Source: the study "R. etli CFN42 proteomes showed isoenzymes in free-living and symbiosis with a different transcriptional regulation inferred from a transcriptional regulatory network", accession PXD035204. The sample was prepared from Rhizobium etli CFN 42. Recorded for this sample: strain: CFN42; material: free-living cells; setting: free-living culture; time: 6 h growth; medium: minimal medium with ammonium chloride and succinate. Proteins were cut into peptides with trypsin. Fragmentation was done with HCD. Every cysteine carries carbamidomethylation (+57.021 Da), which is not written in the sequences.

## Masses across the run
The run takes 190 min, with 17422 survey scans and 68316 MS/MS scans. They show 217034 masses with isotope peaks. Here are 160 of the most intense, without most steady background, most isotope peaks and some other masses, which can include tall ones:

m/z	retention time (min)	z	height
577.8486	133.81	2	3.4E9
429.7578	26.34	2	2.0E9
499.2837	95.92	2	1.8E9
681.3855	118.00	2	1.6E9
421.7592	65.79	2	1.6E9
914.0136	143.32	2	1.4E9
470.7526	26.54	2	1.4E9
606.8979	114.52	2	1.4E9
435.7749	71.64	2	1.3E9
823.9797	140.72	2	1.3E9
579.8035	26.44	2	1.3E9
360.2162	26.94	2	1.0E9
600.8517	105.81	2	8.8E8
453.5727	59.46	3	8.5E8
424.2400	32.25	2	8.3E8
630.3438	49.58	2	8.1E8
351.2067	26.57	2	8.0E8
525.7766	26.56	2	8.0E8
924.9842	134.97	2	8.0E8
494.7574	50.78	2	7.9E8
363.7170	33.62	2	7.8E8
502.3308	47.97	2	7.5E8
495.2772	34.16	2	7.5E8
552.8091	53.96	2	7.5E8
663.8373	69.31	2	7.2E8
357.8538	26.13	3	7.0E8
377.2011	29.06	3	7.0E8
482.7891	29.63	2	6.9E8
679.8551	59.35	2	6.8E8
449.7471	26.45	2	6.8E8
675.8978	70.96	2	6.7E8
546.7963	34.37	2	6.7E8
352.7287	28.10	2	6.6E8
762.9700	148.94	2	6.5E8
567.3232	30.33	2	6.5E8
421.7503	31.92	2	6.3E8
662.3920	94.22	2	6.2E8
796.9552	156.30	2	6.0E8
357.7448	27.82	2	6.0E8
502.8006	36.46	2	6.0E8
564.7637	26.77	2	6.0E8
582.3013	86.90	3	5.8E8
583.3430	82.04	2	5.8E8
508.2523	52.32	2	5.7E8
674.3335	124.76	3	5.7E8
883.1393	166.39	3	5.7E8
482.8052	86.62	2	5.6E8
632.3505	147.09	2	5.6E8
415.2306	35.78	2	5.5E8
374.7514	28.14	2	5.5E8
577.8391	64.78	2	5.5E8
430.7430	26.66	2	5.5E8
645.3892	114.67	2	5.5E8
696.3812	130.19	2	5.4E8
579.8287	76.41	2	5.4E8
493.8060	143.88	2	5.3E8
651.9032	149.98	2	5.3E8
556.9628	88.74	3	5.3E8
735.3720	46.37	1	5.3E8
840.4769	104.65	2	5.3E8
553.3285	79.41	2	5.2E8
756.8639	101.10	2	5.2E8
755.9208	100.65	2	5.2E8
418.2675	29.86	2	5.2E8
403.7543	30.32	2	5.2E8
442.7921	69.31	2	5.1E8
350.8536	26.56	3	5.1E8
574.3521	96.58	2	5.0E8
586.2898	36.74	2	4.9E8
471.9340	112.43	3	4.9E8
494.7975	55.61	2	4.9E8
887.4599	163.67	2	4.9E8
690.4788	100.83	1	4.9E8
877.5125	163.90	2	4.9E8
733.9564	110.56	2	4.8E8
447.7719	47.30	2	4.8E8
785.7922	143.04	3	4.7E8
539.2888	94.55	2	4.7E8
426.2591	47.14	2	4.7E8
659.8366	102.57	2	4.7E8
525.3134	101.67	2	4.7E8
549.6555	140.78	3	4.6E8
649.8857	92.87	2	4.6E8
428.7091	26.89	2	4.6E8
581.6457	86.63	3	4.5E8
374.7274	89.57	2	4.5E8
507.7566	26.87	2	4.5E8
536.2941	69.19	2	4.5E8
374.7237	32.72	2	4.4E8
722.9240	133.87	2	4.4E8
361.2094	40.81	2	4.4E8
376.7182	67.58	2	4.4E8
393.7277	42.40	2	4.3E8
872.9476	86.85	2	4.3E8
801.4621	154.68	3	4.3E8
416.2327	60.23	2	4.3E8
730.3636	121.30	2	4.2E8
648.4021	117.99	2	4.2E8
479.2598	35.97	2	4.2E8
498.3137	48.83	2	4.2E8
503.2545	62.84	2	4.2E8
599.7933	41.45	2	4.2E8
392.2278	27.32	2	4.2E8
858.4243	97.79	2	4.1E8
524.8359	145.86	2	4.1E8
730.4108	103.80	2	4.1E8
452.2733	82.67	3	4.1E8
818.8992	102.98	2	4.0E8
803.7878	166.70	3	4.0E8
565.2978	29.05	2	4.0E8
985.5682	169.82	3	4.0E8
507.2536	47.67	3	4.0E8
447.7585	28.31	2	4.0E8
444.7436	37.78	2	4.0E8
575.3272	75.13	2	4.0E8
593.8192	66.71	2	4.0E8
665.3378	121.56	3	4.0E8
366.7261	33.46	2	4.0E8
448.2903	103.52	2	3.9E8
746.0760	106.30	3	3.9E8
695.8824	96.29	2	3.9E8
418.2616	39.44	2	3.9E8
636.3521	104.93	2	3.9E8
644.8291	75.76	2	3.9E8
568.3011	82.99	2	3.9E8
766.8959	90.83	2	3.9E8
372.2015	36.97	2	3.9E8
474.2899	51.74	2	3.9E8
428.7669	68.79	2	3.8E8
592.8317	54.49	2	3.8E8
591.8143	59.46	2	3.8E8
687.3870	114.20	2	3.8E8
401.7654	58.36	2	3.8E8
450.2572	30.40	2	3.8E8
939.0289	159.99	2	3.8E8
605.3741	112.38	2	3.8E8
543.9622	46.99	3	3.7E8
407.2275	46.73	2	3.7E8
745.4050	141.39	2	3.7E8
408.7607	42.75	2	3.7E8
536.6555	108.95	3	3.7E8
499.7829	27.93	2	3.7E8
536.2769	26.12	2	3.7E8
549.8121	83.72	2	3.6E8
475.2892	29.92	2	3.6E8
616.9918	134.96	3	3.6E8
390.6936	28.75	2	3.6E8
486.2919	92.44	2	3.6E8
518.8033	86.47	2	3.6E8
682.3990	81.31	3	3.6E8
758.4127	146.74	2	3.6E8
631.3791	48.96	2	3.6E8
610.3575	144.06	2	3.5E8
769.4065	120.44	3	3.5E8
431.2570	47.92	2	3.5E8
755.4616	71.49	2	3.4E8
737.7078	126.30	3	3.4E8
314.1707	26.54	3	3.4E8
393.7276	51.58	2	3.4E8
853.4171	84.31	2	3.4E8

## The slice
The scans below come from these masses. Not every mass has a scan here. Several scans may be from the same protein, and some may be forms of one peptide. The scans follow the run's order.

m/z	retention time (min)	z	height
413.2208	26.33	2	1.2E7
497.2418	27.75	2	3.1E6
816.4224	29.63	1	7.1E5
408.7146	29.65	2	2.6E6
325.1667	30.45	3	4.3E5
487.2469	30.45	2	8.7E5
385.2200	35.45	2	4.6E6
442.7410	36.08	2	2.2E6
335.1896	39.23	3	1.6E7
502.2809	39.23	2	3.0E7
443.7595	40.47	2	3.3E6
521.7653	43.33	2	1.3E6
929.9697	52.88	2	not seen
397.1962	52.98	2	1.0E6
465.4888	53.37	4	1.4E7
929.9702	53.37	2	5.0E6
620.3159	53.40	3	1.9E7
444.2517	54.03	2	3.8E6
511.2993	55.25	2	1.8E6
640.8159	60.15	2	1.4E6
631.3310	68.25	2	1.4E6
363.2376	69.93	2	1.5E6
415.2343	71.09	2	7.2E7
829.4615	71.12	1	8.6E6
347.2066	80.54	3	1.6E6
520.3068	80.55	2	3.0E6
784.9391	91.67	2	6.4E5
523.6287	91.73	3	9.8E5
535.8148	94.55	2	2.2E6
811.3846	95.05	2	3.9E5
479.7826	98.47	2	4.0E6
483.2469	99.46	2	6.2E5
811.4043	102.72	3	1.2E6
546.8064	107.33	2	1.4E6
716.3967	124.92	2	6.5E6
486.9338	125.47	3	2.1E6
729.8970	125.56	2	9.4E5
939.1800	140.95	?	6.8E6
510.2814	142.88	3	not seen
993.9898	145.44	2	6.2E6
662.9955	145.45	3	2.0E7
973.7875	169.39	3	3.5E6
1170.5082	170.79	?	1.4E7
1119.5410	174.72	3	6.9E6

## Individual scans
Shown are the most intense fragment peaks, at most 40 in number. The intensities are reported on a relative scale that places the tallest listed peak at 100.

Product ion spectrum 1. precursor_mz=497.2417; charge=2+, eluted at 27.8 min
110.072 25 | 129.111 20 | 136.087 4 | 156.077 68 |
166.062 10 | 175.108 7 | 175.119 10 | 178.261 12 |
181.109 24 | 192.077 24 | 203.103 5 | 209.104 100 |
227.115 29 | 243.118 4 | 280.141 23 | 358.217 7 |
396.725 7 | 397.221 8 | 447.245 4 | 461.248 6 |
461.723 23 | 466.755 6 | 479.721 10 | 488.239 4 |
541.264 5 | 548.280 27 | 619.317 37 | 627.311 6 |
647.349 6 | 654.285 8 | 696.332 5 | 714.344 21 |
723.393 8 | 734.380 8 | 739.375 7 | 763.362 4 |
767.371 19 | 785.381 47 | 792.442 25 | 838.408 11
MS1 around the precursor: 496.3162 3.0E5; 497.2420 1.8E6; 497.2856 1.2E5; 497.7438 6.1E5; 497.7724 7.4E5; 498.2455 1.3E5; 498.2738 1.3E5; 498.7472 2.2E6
Assignments:
* 156.077 = y1
* 227.115 = y2
* 397.221 = y4
* 627.311 = y6
* 714.344 = y7
* 785.381 = y8
* 461.723 = y9++
* 209.104 = b2
* 280.141 = b3
* 654.285 = b7
* 767.371 = b8
* 838.408 = b9
* 696.332 = y7-H2O
* 181.109 = a2
* 739.375 = a8
* 488.239 = p-H2O++
* 110.072 = H immonium
Hits: {"AHASTEGLAH": "secure, 99%"}
From: Phosphoglycerate kinase (pgk, Q2K4I1)

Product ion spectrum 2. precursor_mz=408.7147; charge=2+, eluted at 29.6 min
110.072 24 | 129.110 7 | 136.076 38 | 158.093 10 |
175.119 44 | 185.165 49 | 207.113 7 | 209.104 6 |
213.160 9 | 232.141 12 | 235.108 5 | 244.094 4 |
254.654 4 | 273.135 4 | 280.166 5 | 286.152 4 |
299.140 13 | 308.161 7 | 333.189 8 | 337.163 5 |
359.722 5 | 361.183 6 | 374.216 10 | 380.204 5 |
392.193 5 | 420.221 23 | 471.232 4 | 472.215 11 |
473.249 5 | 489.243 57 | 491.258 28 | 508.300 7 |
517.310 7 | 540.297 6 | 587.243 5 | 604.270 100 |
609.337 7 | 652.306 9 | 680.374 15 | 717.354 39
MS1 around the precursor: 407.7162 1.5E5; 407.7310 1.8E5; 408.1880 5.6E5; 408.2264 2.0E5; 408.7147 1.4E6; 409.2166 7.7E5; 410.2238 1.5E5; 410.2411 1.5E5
Assignments:
* 175.119 = y1
* 232.141 = y2
* 361.183 = y3
* 489.243 = y4
* 604.270 = y5
* 717.354 = y6
* 213.160 = b2
* 158.093 = y1-NH3
* 471.232 = y4-H2O
* 472.215 = y4-NH3
* 587.243 = y5-NH3
* 185.165 = a2
* 244.094 = DQ internal
Hits: {"VLDQEGR": "secure, 99%"}
From: Tyrosine recombinase XerD (xerD, Q2K3L1)

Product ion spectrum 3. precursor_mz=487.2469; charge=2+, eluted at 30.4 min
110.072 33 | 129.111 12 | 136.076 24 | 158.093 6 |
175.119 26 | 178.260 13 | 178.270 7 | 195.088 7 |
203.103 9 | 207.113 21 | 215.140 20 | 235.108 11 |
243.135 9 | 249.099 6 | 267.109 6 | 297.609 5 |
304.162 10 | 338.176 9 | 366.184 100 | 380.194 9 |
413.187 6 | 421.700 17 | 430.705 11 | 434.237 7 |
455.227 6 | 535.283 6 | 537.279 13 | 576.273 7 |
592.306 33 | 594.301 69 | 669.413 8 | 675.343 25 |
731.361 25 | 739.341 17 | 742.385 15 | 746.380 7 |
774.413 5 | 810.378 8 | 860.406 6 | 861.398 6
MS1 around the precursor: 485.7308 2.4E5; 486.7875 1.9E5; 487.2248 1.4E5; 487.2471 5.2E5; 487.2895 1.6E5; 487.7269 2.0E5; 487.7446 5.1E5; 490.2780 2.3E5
Assignments:
* 175.119 = y1
* 537.279 = y5
* 594.301 = y6
* 731.361 = y7
* 366.184 = y7++
* 860.406 = y8
* 430.705 = y8++
* 243.135 = b2
* 380.194 = b3
* 158.093 = y1-NH3
* 421.700 = y8-H2O++
* 215.140 = a2
* 195.088 = HG internal
* 249.099 = EH-H2O internal
* 267.109 = EH internal
* 110.072 = H immonium
Hits: {"IEHGGSAFR": "secure, 99%"}
From: Sensory box/GGDEF family protein (RHE_CH02005, Q2K8P6)

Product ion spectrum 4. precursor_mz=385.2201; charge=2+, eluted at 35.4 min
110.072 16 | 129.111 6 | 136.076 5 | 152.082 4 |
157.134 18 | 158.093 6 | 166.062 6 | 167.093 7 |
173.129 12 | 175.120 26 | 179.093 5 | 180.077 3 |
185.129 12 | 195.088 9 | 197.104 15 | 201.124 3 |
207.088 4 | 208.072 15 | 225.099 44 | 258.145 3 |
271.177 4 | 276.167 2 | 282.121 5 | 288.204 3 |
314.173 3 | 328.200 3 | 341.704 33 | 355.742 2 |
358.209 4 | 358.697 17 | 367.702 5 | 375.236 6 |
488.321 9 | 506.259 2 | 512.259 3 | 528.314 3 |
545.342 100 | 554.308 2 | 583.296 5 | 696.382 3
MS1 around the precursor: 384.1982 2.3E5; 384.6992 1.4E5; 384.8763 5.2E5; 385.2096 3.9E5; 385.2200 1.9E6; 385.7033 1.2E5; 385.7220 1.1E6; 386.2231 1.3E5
Assignments:
* 175.120 = y1
* 288.204 = y2
* 375.236 = y3
* 488.321 = y4
* 545.342 = y5
* 341.704 = y6++
* 225.099 = b2
* 282.121 = b3
* 158.093 = y1-NH3
* 271.177 = y2-NH3
* 358.209 = y3-NH3
* 528.314 = y5-NH3
* 207.088 = b2-H2O
* 197.104 = a2
* 167.093 = HG-CO internal
* 173.129 = LS-CO internal
* 195.088 = HG internal
* 201.124 = LS internal
* 258.145 = GLS internal
* 110.072 = H immonium
Hits: {"SHGLSLR": "secure, 99%"}
From: 2-dehydropantoate 2-reductase (RHE_CH01710, Q2K9I1)

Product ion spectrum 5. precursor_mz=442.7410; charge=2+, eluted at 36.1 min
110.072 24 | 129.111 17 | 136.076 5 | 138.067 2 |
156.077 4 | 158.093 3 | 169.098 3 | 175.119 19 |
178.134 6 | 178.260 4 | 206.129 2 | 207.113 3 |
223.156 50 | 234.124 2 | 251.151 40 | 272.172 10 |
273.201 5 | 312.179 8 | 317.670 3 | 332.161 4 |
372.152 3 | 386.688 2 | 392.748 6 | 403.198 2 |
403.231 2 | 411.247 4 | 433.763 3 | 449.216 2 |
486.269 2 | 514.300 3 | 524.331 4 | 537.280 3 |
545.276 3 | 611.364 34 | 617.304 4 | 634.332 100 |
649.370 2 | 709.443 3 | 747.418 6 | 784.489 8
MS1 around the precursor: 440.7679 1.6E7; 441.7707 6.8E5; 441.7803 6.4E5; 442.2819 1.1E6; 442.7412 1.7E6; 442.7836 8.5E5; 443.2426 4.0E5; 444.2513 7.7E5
Assignments:
* 175.119 = y1
* 537.280 = y5
* 634.332 = y6
* 317.670 = y6++
* 747.418 = y7
* 251.151 = b2
* 158.093 = y1-NH3
* 449.216 = y4-NH3
* 617.304 = y6-NH3
* 223.156 = a2
* 169.098 = PA internal
* 332.161 = PAY internal
* 403.198 = PAYA internal
* 110.072 = H immonium
* 136.076 = Y immonium
Hits: {"HLPAYAGR": "secure, 98%"}
From: Phosphoglycerate kinase (pgk, Q2K4I1)

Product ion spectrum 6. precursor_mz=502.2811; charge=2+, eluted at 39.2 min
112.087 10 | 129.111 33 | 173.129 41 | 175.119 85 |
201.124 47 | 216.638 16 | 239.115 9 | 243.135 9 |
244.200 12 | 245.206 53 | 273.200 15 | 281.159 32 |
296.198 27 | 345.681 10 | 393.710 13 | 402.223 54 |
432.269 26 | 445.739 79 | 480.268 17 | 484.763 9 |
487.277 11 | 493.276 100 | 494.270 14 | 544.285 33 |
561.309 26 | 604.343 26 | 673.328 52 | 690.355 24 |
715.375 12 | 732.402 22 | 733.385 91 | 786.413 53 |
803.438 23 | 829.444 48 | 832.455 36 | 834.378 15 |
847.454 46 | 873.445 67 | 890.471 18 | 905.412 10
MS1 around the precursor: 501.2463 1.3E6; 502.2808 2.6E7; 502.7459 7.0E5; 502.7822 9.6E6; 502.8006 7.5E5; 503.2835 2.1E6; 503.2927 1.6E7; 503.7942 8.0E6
Assignments:
* 175.119 = y1
* 432.269 = y3
* 561.309 = y4
* 281.159 = y4++
* 690.355 = y5
* 345.681 = y5++
* 803.438 = y6
* 402.223 = y6++
* 890.471 = y7
* 445.739 = y7++
* 201.124 = b2
* 829.444 = b7
* 544.285 = y4-NH3
* 786.413 = y6-NH3
* 393.710 = y6-NH3++
* 873.445 = y7-NH3
* 296.198 = b3-H2O
* 173.129 = a2
* 493.276 = p-H2O++
* 243.135 = LE internal
* 112.087 = R-NH3 immonium
Hits: {"LSLEETRR": "secure, 99%"}
From: Homospermidine synthase protein (hss, Q2K4C7)

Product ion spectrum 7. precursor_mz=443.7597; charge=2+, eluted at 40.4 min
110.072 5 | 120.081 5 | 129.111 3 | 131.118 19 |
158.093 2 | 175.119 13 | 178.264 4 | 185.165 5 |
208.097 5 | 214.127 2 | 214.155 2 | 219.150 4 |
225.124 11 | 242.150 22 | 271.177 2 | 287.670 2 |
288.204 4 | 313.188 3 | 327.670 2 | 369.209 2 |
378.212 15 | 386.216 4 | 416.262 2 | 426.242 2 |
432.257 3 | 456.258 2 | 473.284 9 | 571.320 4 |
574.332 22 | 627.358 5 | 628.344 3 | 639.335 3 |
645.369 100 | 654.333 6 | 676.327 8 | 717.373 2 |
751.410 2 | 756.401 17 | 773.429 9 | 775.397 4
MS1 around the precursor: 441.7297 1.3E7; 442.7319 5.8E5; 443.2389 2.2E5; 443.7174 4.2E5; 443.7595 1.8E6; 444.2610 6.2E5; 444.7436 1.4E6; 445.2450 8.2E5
Assignments:
* 175.119 = y1
* 288.204 = y2
* 416.262 = y3
* 473.284 = y4
* 574.332 = y5
* 287.670 = y5++
* 645.369 = y6
* 773.429 = y7
* 242.150 = b2
* 313.188 = b3
* 158.093 = y1-NH3
* 271.177 = y2-NH3
* 456.258 = y4-NH3
* 627.358 = y6-H2O
* 628.344 = y6-NH3
* 756.401 = y7-NH3
* 378.212 = y7-H2O++
* 225.124 = b2-NH3
* 214.155 = a2
Hits: {"LQATGQLR": "secure, 99%"}
From: Probable L-iditol 2-dehydrogenase protein (RHE_CH02965, Q2K604)

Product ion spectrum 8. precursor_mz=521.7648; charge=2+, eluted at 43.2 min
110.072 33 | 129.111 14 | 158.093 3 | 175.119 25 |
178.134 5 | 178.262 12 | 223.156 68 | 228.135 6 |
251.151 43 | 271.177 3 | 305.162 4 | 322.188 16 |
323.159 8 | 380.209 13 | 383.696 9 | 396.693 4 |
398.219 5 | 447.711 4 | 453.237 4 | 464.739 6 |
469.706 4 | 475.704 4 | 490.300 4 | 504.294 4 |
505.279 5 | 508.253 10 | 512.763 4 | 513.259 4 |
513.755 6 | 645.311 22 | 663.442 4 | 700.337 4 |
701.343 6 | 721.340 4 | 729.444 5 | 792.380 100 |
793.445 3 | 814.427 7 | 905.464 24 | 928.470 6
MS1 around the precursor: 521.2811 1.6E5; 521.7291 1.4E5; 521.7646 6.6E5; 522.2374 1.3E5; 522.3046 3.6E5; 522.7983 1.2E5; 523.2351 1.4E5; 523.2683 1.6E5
Assignments:
* 175.119 = y1
* 322.188 = y2
* 508.253 = y4
* 645.311 = y5
* 323.159 = y5++
* 792.380 = y6
* 396.693 = y6++
* 905.464 = y7
* 453.237 = y7++
* 251.151 = b2
* 398.219 = b3
* 721.340 = b6
* 158.093 = y1-NH3
* 305.162 = y2-NH3
* 380.209 = b3-H2O
* 223.156 = a2
* 512.763 = p-H2O++
* 110.072 = H immonium
Hits: {"HIFHGEFR": "secure, 99%"}
From: Probable L-iditol 2-dehydrogenase protein (RHE_CH02965, Q2K604)

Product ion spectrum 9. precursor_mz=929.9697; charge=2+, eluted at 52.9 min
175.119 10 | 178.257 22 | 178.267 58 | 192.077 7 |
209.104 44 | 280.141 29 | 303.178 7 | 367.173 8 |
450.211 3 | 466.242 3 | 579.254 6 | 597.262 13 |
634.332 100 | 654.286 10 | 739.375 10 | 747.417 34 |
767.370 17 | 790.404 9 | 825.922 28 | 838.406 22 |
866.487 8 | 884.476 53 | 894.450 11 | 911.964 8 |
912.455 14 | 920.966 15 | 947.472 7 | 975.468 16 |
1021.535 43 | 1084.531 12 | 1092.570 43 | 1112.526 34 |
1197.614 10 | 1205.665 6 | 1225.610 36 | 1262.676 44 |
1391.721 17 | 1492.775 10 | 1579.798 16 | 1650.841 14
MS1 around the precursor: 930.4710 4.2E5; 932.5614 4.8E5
Against scan 1, the neutral mass is about 865.46 Da heavier. The peaks in common include scan 1's b2, b3, b7, b8 and b9. Moved by the same mass: scan 1's y1 to 1021.535 (y9 here), y2 to 1092.570 (y10 here), y4 to 1262.676 (y12 here), y6 to 1492.775 (y14 here), y7 to 1579.798 (y15 here).
Assignments:
* 175.119 = y1
* 303.178 = y3
* 466.242 = y4
* 634.332 = y6
* 747.417 = y7
* 884.476 = y8
* 1021.535 = y9
* 1092.570 = y10
* 1205.665 = y11
* 1262.676 = y12
* 1391.721 = y13
* 1492.775 = y14
* 1579.798 = y15
* 790.404 = y15++
* 1650.841 = y16
* 825.922 = y16++
* 894.450 = y17++
* 209.104 = b2
* 280.141 = b3
* 367.173 = b4
* 597.262 = b6
* 654.286 = b7
* 767.370 = b8
* 838.406 = b9
* 975.468 = b10
* 1112.526 = b11
* 1225.610 = b12
* 450.211 = b5-H2O
* 579.254 = b6-H2O
* 739.375 = a8
* 947.472 = a10
* 1084.531 = a11
* 1197.614 = a12
* 920.966 = p-H2O++
Hits: {"AHASTEGLAHHLPAYAGR": "secure, 99%"}
From: Phosphoglycerate kinase (pgk, Q2K4I1)

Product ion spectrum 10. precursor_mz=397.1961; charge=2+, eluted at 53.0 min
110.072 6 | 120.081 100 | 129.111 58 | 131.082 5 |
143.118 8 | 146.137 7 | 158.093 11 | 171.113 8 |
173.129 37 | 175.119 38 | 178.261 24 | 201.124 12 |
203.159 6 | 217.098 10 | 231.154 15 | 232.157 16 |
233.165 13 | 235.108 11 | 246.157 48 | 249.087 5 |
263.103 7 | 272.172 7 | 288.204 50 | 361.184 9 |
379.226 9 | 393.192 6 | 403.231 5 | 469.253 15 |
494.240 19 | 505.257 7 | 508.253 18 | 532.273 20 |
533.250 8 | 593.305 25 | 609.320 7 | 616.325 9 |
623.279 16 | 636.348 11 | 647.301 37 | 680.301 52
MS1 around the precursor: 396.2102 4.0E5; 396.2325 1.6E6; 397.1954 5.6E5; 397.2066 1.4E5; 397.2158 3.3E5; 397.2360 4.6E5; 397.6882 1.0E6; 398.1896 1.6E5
Assignments:
* 175.119 = y1
* 246.157 = y2
* 361.184 = y3
* 508.253 = y4
* 623.279 = y5
* 680.301 = y6
* 171.113 = b2
* 158.093 = y1-NH3
* 143.118 = a2
* 120.081 = F immonium
Hits: {"LGDFDAR": "secure, 99%"}
From: Transcriptional regulator protein (RHE_CH03008, Q2K5W1)

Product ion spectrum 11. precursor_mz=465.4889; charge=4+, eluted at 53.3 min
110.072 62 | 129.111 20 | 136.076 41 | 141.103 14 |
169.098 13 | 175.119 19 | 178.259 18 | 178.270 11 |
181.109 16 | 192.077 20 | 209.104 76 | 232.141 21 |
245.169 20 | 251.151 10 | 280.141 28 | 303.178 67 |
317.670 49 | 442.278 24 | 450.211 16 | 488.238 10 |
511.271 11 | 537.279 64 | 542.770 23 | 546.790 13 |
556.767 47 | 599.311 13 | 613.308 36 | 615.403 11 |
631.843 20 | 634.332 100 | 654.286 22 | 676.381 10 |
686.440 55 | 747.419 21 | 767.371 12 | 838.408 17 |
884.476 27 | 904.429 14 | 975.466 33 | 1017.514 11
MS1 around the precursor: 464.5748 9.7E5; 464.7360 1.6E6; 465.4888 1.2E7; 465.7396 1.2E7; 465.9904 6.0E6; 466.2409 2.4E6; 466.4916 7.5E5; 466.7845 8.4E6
The same neutral mass as scan 9, at another charge and at about the same time. Shared peaks include that scan's b8, b9, b10, y1, y3, y6, y7 and y8.
Assignments:
* 175.119 = y1
* 232.141 = y2
* 303.178 = y3
* 537.279 = y5
* 634.332 = y6
* 317.670 = y6++
* 747.419 = y7
* 884.476 = y8
* 511.271 = y9++
* 546.790 = y10++
* 631.843 = y12++
* 209.104 = b2
* 280.141 = b3
* 654.286 = b7
* 767.371 = b8
* 838.408 = b9
* 975.466 = b10
* 488.238 = b10++
* 556.767 = b11++
* 613.308 = b12++
* 450.211 = b5-H2O
* 181.109 = a2
* 141.103 = PA-CO internal
* 169.098 = PA internal
* 251.151 = HL internal
* 110.072 = H immonium
* 136.076 = Y immonium
Hits: {"AHASTEGLAHHLPAYAGR": "secure, 99%"}
From: Phosphoglycerate kinase (pgk, Q2K4I1)

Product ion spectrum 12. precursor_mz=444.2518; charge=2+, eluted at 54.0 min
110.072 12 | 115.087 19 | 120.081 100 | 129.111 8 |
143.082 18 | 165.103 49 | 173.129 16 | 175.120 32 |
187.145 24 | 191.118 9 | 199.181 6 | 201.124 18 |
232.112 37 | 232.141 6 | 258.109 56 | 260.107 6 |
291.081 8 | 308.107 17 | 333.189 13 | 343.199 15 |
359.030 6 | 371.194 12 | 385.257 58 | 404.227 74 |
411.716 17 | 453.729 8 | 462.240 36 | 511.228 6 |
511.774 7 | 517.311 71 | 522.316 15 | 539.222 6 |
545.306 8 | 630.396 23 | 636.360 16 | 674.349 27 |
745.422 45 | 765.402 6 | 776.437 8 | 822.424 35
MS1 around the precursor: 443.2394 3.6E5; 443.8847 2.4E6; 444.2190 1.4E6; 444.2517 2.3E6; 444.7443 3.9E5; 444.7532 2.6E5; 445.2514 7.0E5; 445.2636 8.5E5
Assignments:
* 175.120 = y1
* 232.141 = y2
* 333.189 = y3
* 404.227 = y4
* 517.311 = y5
* 630.396 = y6
* 745.422 = y7
* 143.082 = b2
* 258.109 = b3
* 371.194 = b4
* 115.087 = a2
* 343.199 = a4
Hits: {"AADLIATGR": "secure, 99%"}
From: Probable L-iditol 2-dehydrogenase protein (RHE_CH02965, Q2K604)
Looks chimeric with: FCVTGENHPIR (3+, m/z 443.88): b2 308.107, y3 385.257, y4 522.316, y5 636.360, y6 765.402, y7 822.424

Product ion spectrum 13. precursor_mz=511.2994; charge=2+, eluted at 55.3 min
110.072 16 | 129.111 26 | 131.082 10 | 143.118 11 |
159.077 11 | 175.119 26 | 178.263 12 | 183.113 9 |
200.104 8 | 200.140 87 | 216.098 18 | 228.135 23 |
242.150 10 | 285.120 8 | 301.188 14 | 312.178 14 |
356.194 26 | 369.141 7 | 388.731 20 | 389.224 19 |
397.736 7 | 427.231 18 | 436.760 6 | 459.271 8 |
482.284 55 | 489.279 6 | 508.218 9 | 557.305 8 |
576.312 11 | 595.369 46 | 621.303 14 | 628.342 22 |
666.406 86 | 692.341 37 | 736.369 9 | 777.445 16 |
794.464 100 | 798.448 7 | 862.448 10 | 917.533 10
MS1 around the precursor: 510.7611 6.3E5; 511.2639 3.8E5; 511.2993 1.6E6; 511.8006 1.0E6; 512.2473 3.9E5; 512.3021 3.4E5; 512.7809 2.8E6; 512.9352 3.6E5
Assignments:
* 175.119 = y1
* 312.178 = y2
* 482.284 = y4
* 595.369 = y5
* 666.406 = y6
* 794.464 = y7
* 397.736 = y7++
* 228.135 = b2
* 356.194 = b3
* 427.231 = b4
* 777.445 = y7-NH3
* 389.224 = y7-NH3++
* 200.140 = a2
* 200.104 = QA internal
* 242.150 = LQ internal
* 110.072 = H immonium
Hits: {"NLQAIGIHR": "secure, 99%"}
From: Probable L-iditol 2-dehydrogenase protein (RHE_CH02965, Q2K604)

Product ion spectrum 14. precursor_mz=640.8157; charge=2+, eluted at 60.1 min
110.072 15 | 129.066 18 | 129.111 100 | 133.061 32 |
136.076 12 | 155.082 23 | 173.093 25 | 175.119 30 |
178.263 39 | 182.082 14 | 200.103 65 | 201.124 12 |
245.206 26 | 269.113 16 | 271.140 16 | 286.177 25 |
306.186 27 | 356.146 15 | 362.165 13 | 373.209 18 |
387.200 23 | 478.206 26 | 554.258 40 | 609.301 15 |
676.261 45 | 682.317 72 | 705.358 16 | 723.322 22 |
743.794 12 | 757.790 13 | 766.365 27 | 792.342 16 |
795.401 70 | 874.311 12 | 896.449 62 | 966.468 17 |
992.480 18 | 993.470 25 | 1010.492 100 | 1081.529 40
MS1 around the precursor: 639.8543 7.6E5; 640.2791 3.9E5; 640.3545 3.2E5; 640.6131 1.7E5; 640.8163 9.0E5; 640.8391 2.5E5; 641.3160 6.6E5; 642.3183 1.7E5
Assignments:
* 175.119 = y1
* 554.258 = y4
* 682.317 = y5
* 795.401 = y6
* 896.449 = y7
* 1010.492 = y8
* 1081.529 = y9
* 129.066 = b2
* 200.103 = b3
* 271.140 = b4
* 992.480 = y8-H2O
* 993.470 = y8-NH3
* 136.076 = Y immonium
Hits: {"GAAANTLQSYER": "secure, 99%"}
From: Tyrosine recombinase XerD (xerD, Q2K3L1)

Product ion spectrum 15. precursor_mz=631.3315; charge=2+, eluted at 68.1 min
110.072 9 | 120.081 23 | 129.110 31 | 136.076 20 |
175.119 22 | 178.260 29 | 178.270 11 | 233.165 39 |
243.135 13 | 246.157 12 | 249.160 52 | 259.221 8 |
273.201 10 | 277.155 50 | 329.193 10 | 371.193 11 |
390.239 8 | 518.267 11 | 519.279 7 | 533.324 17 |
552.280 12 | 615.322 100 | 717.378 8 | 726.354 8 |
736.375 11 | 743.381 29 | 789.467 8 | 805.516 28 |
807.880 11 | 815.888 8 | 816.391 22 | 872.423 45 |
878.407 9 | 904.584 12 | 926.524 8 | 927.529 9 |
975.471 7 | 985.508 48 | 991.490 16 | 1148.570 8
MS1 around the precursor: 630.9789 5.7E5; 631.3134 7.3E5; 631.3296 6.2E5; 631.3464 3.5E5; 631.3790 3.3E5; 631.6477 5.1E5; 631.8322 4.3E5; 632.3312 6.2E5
Assignments:
* 175.119 = y1
* 518.267 = y5
* 615.322 = y6
* 743.381 = y7
* 872.423 = y8
* 985.508 = y9
* 1148.570 = y10
* 277.155 = b2
* 390.239 = b3
* 519.279 = b4
* 726.354 = y7-NH3
* 249.160 = a2
* 243.135 = LE internal
* 371.193 = LEQ internal
* 136.076 = Y immonium
Hits: {"IYLEQPGANTR": "secure, 99%"}
From: Homospermidine synthase protein (hss, Q2K4C7)

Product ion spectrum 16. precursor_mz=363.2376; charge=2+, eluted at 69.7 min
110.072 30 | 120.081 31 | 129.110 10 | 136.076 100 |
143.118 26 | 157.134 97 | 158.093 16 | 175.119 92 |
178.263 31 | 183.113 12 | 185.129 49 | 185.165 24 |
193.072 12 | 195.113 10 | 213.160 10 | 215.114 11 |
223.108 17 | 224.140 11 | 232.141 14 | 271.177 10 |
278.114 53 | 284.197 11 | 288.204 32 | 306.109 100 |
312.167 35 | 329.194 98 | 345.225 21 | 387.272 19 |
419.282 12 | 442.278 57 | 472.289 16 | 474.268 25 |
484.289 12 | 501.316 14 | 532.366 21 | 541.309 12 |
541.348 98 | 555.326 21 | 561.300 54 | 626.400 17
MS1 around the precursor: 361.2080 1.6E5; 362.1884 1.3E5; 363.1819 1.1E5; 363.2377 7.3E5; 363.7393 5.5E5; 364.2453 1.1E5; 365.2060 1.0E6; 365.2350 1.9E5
Assignments:
* 175.119 = y1
* 232.141 = y2
* 329.194 = y3
* 442.278 = y4
* 541.348 = y5
* 271.177 = y5++
* 185.129 = b2
* 284.197 = b3
* 158.093 = y1-NH3
* 215.114 = y2-NH3
* 312.167 = y3-NH3
* 157.134 = a2
* 185.165 = LV-CO internal
* 213.160 = LV internal
Hits: {"ALVIPGR": "probable, 95%"}
From: Probable L-iditol 2-dehydrogenase protein (RHE_CH02965, Q2K604)

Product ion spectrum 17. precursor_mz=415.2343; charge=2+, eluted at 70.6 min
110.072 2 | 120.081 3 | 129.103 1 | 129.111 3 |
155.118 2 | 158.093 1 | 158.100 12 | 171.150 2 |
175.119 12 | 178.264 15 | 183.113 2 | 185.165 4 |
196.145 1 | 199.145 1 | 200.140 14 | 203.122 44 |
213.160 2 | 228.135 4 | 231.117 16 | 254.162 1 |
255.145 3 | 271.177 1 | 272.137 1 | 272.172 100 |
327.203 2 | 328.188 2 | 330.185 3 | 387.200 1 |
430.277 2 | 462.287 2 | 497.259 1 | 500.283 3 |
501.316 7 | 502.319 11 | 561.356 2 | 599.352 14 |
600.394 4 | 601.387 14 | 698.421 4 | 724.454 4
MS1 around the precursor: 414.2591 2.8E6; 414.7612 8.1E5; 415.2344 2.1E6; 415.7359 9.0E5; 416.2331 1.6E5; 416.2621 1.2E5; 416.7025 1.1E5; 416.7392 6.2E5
Assignments:
* 175.119 = y1
* 272.172 = y2
* 387.200 = y3
* 500.283 = y4
* 599.352 = y5
* 698.421 = y6
* 231.117 = b2
* 330.185 = b3
* 158.093 = y1-NH3
* 254.162 = y2-H2O
* 255.145 = y2-NH3
* 203.122 = a2
* 171.150 = VV-CO internal
* 185.165 = VI-CO internal
* 199.145 = VV internal
* 213.160 = VI internal
* 328.188 = VID internal
Hits: {"MVVIDPR": "secure, 99%"}
From: Homospermidine synthase protein (hss, Q2K4C7)

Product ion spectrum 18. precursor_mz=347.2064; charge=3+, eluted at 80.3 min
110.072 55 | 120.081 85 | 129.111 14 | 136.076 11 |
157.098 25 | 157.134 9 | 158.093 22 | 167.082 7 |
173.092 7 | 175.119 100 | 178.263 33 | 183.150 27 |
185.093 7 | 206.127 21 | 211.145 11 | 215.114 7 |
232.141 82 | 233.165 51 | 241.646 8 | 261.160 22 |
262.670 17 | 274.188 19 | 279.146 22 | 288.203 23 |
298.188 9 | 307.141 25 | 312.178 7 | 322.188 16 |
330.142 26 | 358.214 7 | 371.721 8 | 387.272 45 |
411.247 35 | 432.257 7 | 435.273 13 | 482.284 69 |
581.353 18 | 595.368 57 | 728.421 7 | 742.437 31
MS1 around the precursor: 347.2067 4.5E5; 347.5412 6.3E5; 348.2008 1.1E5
Assignments:
* 175.119 = y1
* 274.188 = y2
* 411.247 = y3
* 206.127 = y3++
* 482.284 = y4
* 241.646 = y4++
* 595.368 = y5
* 298.188 = y5++
* 742.437 = y6
* 371.721 = y6++
* 185.093 = b2
* 158.093 = y1-NH3
* 167.082 = b2-H2O
* 157.098 = a2
* 183.150 = PL-CO internal
* 211.145 = PL internal
* 233.165 = LF-CO internal
* 261.160 = LF internal
* 322.188 = LAH internal
* 358.214 = PLF internal
* 110.072 = H immonium
* 120.081 = F immonium
Hits: {"SPLFLAHVR": "secure, 99%"}
From: Glutamine amidotransferase protein (RHE_CH00341, Q2KDC3)

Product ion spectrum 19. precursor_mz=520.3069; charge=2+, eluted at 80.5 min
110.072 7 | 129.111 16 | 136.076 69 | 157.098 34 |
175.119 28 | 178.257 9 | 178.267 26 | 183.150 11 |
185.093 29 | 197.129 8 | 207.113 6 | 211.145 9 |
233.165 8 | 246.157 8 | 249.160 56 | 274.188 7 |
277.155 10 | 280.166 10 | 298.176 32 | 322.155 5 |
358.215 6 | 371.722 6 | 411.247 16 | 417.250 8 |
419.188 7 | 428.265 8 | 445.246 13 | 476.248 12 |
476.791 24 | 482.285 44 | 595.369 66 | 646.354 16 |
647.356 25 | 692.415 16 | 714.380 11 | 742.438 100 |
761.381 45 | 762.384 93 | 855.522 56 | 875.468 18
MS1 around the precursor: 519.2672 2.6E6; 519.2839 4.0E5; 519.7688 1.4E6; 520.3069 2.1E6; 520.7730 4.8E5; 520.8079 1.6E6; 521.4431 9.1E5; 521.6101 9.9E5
Same neutral mass as scan 18, in a different charge state and at about the same time. Shared peaks include scan 18's b2, y1, y2, y3, y4, y5, y6 and y6++.
Assignments:
* 175.119 = y1
* 274.188 = y2
* 411.247 = y3
* 482.285 = y4
* 595.369 = y5
* 742.438 = y6
* 371.722 = y6++
* 855.522 = y7
* 428.265 = y7++
* 476.791 = y8++
* 185.093 = b2
* 298.176 = b3
* 445.246 = b4
* 280.166 = b3-H2O
* 157.098 = a2
* 417.250 = a4
* 183.150 = PL-CO internal
* 211.145 = PL internal
* 358.215 = PLF internal
* 110.072 = H immonium
Hits: {"SPLFLAHVR": "secure, 99%"}
From: Glutamine amidotransferase protein (RHE_CH00341, Q2KDC3)

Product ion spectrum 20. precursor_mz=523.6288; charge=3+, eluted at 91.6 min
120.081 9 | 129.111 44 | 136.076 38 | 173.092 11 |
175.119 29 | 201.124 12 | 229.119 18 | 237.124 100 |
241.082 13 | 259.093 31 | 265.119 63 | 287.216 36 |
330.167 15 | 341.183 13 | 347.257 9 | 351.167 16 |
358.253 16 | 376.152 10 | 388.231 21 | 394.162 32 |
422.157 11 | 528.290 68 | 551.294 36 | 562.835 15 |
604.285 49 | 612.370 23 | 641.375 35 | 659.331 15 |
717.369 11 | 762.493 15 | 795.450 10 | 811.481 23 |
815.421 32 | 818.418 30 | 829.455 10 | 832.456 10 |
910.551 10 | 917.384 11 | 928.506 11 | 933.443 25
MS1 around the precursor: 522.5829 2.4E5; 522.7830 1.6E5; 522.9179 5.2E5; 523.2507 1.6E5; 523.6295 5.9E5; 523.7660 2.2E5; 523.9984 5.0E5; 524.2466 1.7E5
Assignments:
* 175.119 = y1
* 659.331 = y6
* 330.167 = y6++
* 815.421 = y8
* 928.506 = y9
* 528.290 = b6
* 641.375 = b7
* 811.481 = b9
* 910.551 = b10
Hits: {"RGGSAVILGVMPQGAR": "probable, 90%"}
From: Probable L-iditol 2-dehydrogenase protein (RHE_CH02965, Q2K604)
Looks chimeric with: IDTLWENR (2+, m/z 523.77): b2 229.119, y4 604.285, y5 717.369, y6 818.418, y7 933.443

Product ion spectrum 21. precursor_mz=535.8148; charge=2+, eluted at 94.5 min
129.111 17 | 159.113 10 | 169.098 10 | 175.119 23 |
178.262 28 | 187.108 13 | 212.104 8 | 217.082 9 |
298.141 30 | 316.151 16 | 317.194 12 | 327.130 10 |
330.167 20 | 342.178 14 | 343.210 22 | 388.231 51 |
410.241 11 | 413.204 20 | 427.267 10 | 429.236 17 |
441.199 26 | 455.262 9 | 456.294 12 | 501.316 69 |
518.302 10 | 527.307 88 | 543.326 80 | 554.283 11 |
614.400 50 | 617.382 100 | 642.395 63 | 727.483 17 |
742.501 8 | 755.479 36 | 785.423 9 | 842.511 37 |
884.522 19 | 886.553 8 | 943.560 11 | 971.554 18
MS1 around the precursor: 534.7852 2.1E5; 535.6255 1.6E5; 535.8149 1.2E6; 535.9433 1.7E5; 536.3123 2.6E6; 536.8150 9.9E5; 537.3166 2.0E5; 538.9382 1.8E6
Assignments:
* 175.119 = y1
* 343.210 = y3
* 456.294 = y4
* 543.326 = y5
* 642.395 = y6
* 755.479 = y7
* 884.522 = y8
* 971.554 = y9
* 187.108 = b2
* 316.151 = b3
* 429.236 = b4
* 169.098 = b2-H2O
* 298.141 = b3-H2O
* 159.113 = a2
* 527.307 = p-NH3++
* 217.082 = SE internal
* 330.167 = SEL internal
Hits: {"VSELVSLPAR": "secure, 99%"}
From: Tyrosine recombinase XerD (xerD, Q2K3L1)

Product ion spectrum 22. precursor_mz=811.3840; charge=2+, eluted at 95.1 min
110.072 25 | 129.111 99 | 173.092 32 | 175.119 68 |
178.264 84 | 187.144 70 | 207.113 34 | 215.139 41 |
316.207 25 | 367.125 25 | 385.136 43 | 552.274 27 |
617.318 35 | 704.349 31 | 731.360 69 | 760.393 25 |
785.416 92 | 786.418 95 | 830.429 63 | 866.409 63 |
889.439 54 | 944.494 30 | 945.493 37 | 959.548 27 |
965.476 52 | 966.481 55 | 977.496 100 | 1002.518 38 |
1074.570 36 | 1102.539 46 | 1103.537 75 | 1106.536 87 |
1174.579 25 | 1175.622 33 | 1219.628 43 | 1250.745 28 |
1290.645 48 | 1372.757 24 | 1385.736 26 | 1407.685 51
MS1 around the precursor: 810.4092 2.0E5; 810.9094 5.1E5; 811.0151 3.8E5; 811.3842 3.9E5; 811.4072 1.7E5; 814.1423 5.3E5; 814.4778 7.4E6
Assignments:
* 175.119 = y1
* 617.318 = y5
* 731.360 = y6
* 830.429 = y7
* 977.496 = y8
* 1106.536 = y9
* 1219.628 = y10
* 385.136 = b4-H2O
* 110.072 = H immonium
Hits: {"EDGTLEFVNHAYAR": "secure, 99%"}
From: Sensory box/GGDEF family protein (RHE_CH02005, Q2K8P6)

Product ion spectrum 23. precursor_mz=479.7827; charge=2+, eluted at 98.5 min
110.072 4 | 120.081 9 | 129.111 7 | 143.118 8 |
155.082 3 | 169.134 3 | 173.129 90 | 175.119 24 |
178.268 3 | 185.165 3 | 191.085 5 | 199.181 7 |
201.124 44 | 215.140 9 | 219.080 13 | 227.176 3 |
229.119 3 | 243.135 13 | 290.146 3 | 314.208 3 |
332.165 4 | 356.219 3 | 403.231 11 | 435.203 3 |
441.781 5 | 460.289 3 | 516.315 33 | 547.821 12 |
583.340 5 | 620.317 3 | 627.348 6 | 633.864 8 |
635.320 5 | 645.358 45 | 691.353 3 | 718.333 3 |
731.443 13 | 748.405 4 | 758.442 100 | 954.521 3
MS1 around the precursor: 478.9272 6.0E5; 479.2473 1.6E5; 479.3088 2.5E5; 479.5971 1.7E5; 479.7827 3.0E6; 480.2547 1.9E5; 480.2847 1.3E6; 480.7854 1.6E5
Assignments:
* 175.119 = y1
* 290.146 = y2
* 403.231 = y3
* 516.315 = y4
* 645.358 = y5
* 758.442 = y6
* 201.124 = b2
* 314.208 = b3
* 627.348 = y5-H2O
* 173.129 = a2
* 199.181 = II-CO internal
* 215.140 = IE-CO internal
* 227.176 = II internal
* 229.119 = ID internal
* 243.135 = IE internal
* 356.219 = IEI internal
Hits: {"TVIEIIDR": "secure, 99%"}
From: Uncharacterized protein (RHE_CH01988, Q2K8R3)

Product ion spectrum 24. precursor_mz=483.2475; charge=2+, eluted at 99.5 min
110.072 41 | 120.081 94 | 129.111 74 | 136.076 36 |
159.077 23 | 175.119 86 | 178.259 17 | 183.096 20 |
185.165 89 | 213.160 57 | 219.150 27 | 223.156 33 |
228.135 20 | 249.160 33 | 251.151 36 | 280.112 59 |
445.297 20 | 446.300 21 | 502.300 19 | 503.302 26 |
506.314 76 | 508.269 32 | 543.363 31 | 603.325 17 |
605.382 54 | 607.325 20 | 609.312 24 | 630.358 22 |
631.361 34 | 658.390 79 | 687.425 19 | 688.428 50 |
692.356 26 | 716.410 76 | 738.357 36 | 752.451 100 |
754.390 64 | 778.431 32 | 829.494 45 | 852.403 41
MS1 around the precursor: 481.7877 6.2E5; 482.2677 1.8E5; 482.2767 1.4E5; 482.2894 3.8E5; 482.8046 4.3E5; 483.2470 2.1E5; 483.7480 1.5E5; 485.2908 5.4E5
Assignments:
* 175.119 = y1
* 508.269 = y3
* 609.312 = y4
* 738.357 = y5
* 852.403 = y6
* 228.135 = b2
* 120.081 = F immonium
Hits: {"LNETWFR": "probable, 90%"}
From: Cytochrome c oxidase subunit 2 (ctaC, Q2KBM3)

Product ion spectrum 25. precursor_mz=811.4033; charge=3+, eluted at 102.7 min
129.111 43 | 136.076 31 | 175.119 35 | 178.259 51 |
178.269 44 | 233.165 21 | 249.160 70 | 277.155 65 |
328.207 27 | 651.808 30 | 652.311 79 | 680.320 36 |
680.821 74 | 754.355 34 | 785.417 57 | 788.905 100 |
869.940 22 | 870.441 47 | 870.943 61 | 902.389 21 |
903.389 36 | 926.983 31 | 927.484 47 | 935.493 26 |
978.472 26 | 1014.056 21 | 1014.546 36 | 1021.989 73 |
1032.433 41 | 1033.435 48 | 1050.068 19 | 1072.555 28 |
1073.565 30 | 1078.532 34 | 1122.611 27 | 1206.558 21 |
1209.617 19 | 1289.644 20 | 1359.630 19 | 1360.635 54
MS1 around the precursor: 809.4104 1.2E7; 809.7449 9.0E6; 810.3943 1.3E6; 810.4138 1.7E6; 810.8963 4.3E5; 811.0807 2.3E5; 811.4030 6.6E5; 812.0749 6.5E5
Assignments:
* 175.119 = y1
* 935.493 = y9
* 1072.555 = y10
* 1209.617 = y11
* 788.905 = y15++
* 978.472 = y18++
* 1021.989 = y19++
* 1078.532 = y20++
* 277.155 = b2
* 249.160 = a2
* 136.076 = Y immonium
* 1073.565 = y10 M+1
Hits: {"YLISSYEPAAQHHGGEGALYIR": "probable, 90%"}
From: DNA repair protein, smr/mutS family (RHE_CH00010, Q2KE92)

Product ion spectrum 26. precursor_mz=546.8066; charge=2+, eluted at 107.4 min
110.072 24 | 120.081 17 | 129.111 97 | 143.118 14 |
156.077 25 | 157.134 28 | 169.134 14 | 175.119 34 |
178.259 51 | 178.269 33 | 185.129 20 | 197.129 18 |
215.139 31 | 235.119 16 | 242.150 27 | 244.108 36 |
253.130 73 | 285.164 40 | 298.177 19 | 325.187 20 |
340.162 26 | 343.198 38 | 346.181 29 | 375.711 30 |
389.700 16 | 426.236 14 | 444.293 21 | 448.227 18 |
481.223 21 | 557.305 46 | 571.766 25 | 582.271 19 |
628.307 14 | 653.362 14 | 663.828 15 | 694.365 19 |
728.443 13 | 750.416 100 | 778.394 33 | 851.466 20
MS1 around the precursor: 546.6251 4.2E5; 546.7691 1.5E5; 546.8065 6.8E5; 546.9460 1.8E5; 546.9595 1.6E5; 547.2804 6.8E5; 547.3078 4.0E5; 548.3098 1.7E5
Assignments:
* 156.077 = y1
* 253.130 = y2
* 340.162 = y3
* 653.362 = y6
* 750.416 = y7
* 375.711 = y7++
* 851.466 = y8
* 426.236 = y8++
* 242.150 = b3
* 343.198 = b4
* 235.119 = y2-H2O
* 325.187 = b4-H2O
* 298.177 = PSL internal
* 110.072 = H immonium
Hits: {"AGLTPSLISPH": "secure, 99%"}
From: Tyrosine recombinase XerD (xerD, Q2K3L1)

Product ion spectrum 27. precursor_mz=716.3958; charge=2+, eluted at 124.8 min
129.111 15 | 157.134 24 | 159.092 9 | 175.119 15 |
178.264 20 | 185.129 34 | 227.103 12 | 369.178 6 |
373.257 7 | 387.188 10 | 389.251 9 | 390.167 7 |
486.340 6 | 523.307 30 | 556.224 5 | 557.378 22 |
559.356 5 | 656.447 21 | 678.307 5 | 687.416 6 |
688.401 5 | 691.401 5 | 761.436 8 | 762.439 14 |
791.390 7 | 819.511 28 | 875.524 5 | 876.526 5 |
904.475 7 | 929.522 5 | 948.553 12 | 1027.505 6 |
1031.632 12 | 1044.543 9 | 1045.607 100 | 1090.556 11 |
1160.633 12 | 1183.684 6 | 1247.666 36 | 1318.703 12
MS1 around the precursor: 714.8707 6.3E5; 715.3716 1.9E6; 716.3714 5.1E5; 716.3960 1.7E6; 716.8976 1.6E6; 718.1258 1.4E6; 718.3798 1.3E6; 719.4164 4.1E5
Assignments:
* 175.119 = y1
* 373.257 = y3
* 486.340 = y4
* 557.378 = y5
* 656.447 = y6
* 819.511 = y7
* 948.553 = y8
* 1045.607 = y9
* 523.307 = y9++
* 1160.633 = y10
* 1247.666 = y11
* 1318.703 = y12
* 185.129 = b2
* 387.188 = b4
* 369.178 = b4-H2O
* 157.134 = a2
* 227.103 = PE internal
* 390.167 = PEY internal
Hits: {"IASDPEYVAIVVR": "secure, 99%"}
From: Uncharacterized protein (RHE_CH01988, Q2K8R3)

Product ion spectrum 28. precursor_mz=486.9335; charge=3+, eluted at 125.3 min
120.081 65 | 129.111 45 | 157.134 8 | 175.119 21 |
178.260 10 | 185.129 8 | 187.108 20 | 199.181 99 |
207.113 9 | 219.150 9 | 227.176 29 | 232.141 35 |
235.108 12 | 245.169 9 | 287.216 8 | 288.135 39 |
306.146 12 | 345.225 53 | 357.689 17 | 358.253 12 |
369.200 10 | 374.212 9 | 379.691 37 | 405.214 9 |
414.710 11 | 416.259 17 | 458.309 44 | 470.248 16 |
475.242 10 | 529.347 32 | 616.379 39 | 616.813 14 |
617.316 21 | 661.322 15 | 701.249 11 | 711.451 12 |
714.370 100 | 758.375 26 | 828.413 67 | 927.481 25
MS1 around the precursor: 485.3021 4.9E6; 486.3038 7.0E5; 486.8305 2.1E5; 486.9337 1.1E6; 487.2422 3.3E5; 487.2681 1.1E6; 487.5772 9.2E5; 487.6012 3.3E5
Assignments:
* 175.119 = y1
* 232.141 = y2
* 369.200 = y3
* 470.248 = y4
* 617.316 = y5
* 714.370 = y6
* 357.689 = y6++
* 828.413 = y7
* 414.710 = y7++
* 927.481 = y8
* 616.813 = y11++
* 227.176 = b2
* 199.181 = a2
* 157.134 = IA-CO internal
* 185.129 = IA internal
* 207.113 = SF-CO internal
* 235.108 = SF internal
* 288.135 = ASF-H2O internal
* 306.146 = ASF internal
* 405.214 = ASFV internal
* 120.081 = F immonium
Hits: {"LIASFVNPFTHGR": "secure, 99%"}
From: Probable L-iditol 2-dehydrogenase protein (RHE_CH02965, Q2K604)

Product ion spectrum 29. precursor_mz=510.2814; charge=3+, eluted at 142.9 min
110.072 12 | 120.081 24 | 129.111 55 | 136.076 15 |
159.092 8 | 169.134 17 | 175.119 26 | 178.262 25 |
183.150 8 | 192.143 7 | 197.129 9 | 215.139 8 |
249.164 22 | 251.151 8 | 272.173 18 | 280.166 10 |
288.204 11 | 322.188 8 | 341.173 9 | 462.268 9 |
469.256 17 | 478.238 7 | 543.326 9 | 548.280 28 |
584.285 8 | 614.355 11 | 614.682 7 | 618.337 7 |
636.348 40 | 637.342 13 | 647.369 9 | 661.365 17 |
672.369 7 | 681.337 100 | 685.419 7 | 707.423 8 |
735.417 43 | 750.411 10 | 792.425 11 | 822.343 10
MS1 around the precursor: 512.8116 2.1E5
Assignments:
* 175.119 = y1
* 469.256 = y3
* 584.285 = y4
* 681.337 = y5
* 341.173 = y5++
* 251.151 = b2
* 322.188 = b3
* 636.348 = b6
* 735.417 = b7
* 618.337 = b6-H2O
* 707.423 = a7
* 110.072 = H immonium
* 120.081 = F immonium
Hits: {"LHAVTNVLPDFFR": "secure, 99%"}
From: Sensory box/GGDEF family protein (RHE_CH02005, Q2K8P6)

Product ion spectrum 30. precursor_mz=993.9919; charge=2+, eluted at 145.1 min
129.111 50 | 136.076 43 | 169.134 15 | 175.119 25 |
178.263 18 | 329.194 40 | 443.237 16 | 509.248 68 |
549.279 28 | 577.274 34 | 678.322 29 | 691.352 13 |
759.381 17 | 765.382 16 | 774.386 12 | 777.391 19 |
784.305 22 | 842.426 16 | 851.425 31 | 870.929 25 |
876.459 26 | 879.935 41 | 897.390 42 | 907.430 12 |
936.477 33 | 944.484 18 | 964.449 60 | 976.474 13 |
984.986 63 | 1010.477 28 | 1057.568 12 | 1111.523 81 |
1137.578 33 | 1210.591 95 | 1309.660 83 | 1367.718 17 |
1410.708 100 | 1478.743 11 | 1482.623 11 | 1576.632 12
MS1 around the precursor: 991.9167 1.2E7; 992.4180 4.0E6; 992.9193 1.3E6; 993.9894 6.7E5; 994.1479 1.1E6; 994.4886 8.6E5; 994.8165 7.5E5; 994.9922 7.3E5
Assignments:
* 175.119 = y1
* 509.248 = y4
* 784.305 = y6
* 897.390 = y7
* 1010.477 = y8
* 1111.523 = y9
* 1210.591 = y10
* 1309.660 = y11
* 1410.708 = y12
* 774.386 = y13++
* 851.425 = y15++
* 879.935 = y16++
* 936.477 = y17++
* 577.274 = b6
* 678.322 = b7
* 777.391 = b8
* 876.459 = b9
* 1478.743 = b14
* 765.382 = y13-H2O++
* 842.426 = y15-H2O++
* 870.929 = y16-H2O++
* 759.381 = b8-H2O
* 549.279 = a6
* 984.986 = p-H2O++
* 136.076 = Y immonium
Hits: {"DLGPGHTVVTILCDYGNR": "secure, 99%"}
From: Cysteine synthase protein (cysK2, Q2K9B6)

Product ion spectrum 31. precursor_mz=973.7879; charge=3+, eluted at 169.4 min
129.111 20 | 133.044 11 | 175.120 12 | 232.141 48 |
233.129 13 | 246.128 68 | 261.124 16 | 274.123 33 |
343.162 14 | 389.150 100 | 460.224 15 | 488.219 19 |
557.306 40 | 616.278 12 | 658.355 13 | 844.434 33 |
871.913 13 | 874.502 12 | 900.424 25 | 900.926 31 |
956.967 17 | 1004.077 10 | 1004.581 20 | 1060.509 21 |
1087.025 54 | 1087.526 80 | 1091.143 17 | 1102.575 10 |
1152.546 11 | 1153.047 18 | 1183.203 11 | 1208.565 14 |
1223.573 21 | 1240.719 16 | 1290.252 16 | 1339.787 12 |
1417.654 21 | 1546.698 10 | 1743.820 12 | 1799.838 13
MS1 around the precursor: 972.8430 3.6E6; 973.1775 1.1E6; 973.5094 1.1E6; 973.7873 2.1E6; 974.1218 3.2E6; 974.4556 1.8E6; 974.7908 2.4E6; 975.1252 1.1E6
Assignments:
* 175.120 = y1
* 232.141 = y2
* 557.306 = y5
* 658.355 = y6
* 844.434 = y7
* 1060.509 = y9
* 1223.573 = y10
* 1417.654 = y12
* 1546.698 = y13
* 871.913 = y15++
* 1799.838 = y16
* 900.424 = y16++
* 956.967 = y17++
* 1087.025 = y19++
* 1152.546 = y20++
* 274.123 = b2
* 389.150 = b3
* 488.219 = b4
* 616.278 = b5
* 133.044 = a1
* 246.128 = a2
* 460.224 = a4
* 233.129 = PY-CO internal
* 261.124 = PY internal
* 343.162 = DVQ internal
* 900.926 = y16++ M+1
* 1087.526 = y19++ M+1
* 1153.047 = y20++ M+1
Hits: {"CLDVQMPYLGPVEGHYTDWTPLDGR": "secure, 99%"}
From: Homospermidine synthase protein (hss, Q2K4C7)

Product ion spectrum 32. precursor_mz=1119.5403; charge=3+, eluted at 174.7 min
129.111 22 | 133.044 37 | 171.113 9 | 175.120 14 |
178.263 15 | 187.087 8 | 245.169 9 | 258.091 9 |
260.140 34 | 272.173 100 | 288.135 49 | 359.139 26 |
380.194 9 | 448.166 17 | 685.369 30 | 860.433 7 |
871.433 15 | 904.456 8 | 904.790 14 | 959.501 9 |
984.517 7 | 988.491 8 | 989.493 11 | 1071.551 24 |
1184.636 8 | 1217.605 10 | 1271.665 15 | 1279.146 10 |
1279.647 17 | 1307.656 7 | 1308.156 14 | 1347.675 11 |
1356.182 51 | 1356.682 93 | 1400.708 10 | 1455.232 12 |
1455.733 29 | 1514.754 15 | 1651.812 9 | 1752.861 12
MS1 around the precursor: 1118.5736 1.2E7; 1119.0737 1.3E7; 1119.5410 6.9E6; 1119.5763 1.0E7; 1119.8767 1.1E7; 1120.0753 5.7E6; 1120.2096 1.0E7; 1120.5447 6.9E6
Assignments:
* 175.120 = y1
* 685.369 = y5
* 871.433 = y7
* 984.517 = y8
* 1071.551 = y9
* 1184.636 = y10
* 1271.665 = y11
* 1400.708 = y12
* 1514.754 = y13
* 1651.812 = y14
* 1752.861 = y15
* 1279.146 = y22++
* 1307.656 = y23++
* 1356.182 = y24++
* 1455.232 = y26++
* 288.135 = b2
* 448.166 = b3
* 1347.675 = y24-NH3++
* 260.140 = a2
* 258.091 = CP internal
* 359.139 = CPT internal
* 380.194 = PGPQ internal
* 133.044 = C(cam) immonium
* 1279.647 = y22++ M+1
* 1308.156 = y23++ M+1
* 1356.682 = y24++ M+1
* 1455.733 = y26++ M+1
Hits: {"TWCPTPGPQYGFLVTHNESISIADYFTVR": "secure, 99%"}
From: Homospermidine synthase protein (hss, Q2K4C7)

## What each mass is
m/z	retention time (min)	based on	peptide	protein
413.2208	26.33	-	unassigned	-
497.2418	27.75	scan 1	AHASTEGLAH	pgk
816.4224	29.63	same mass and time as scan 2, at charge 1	VLDQEGR	xerD
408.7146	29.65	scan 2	VLDQEGR	xerD
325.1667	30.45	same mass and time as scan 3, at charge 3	IEHGGSAFR	Sensory box/GGDEF family protein (Q2K8P6)
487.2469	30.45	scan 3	IEHGGSAFR	Sensory box/GGDEF family protein (Q2K8P6)
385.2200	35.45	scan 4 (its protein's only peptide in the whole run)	SHGLSLR	2-dehydropantoate 2-reductase (Q2K9I1) (rests on one peptide)
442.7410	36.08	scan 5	HLPAYAGR	pgk
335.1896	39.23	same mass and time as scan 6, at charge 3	LSLEETRR	hss
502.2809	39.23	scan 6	LSLEETRR	hss
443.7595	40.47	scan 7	LQATGQLR	Probable L-iditol 2-dehydrogenase protein (Q2K604)
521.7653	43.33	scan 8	HIFHGEFR	Probable L-iditol 2-dehydrogenase protein (Q2K604)
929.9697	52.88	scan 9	AHASTEGLAHHLPAYAGR	pgk
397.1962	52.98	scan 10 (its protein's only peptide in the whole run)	LGDFDAR	Transcriptional regulator protein (Q2K5W1) (rests on one peptide)
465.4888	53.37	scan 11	AHASTEGLAHHLPAYAGR	pgk
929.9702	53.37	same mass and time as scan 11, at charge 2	AHASTEGLAHHLPAYAGR	pgk
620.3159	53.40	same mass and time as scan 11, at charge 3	AHASTEGLAHHLPAYAGR	pgk
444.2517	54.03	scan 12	AADLIATGR	Probable L-iditol 2-dehydrogenase protein (Q2K604)
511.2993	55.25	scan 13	NLQAIGIHR	Probable L-iditol 2-dehydrogenase protein (Q2K604)
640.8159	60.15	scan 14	GAAANTLQSYER	xerD
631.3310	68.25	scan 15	IYLEQPGANTR	hss
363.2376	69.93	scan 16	ALVIPGR	Probable L-iditol 2-dehydrogenase protein (Q2K604)
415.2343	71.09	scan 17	MVVIDPR	hss
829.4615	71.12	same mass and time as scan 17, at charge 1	MVVIDPR	hss
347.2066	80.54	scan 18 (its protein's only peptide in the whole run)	SPLFLAHVR	Glutamine amidotransferase protein (Q2KDC3) (rests on one peptide)
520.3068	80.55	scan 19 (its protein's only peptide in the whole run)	SPLFLAHVR	Glutamine amidotransferase protein (Q2KDC3) (rests on one peptide)
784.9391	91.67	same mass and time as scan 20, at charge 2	RGGSAVILGVMPQGAR	Probable L-iditol 2-dehydrogenase protein (Q2K604)
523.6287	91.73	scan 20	RGGSAVILGVMPQGAR	Probable L-iditol 2-dehydrogenase protein (Q2K604)
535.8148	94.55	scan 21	VSELVSLPAR	xerD
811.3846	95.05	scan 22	EDGTLEFVNHAYAR	Sensory box/GGDEF family protein (Q2K8P6)
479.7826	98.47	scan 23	TVIEIIDR	Uncharacterized protein (Q2K8R3)
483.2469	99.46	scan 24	LNETWFR	ctaC
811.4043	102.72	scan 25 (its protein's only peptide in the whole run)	YLISSYEPAAQHHGGEGALYIR	DNA repair protein, smr/mutS family (Q2KE92) (rests on one peptide)
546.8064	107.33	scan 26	AGLTPSLISPH	xerD
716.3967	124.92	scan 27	IASDPEYVAIVVR	Uncharacterized protein (Q2K8R3)
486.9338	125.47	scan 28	LIASFVNPFTHGR	Probable L-iditol 2-dehydrogenase protein (Q2K604)
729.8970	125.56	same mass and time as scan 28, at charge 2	LIASFVNPFTHGR	Probable L-iditol 2-dehydrogenase protein (Q2K604)
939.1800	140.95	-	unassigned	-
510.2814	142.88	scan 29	LHAVTNVLPDFFR	Sensory box/GGDEF family protein (Q2K8P6)
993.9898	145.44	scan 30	DLGPGHTVVTILCDYGNR	cysK2
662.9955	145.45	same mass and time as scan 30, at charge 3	DLGPGHTVVTILCDYGNR	cysK2
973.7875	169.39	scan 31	CLDVQMPYLGPVEGHYTDWTPLDGR	hss
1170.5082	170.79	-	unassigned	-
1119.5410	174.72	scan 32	TWCPTPGPQYGFLVTHNESISIADYFTVR	hss

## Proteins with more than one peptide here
- Scans 1, 5, 9 and 11: 3 peptides of Phosphoglycerate kinase (pgk, Q2K4I1). These scans cover residues 172-189 of its 418 residues.
- Scans 2, 14, 21 and 26: 4 peptides of Tyrosine recombinase XerD (xerD, Q2K3L1). These scans cover residues 87-98, 223-239 and 312-322 of its 383 residues.
- Scans 3, 22 and 29: 3 peptides of Sensory box/GGDEF family protein (RHE_CH02005, Q2K8P6). These scans cover residues 73-85, 163-176 and 517-525 of its 583 residues.
- Scans 6, 15, 17, 31 and 32: 5 peptides of Homospermidine synthase protein (hss, Q2K4C7). These scans cover residues 43-49, 274-284, 287-315, 388-395 and 437-461 of its 483 residues.
- Scans 7, 8, 12, 13, 16, 20 and 28: 7 peptides of Probable L-iditol 2-dehydrogenase protein (RHE_CH02965, Q2K604). These scans cover residues 6-13, 42-49, 104-112, 253-268, 283-304 and 335-341 of its 342 residues.
- Scans 23 and 27: 2 peptides of Uncharacterized protein (RHE_CH01988, Q2K8R3). These scans cover residues 101-113 and 156-163 of its 170 residues.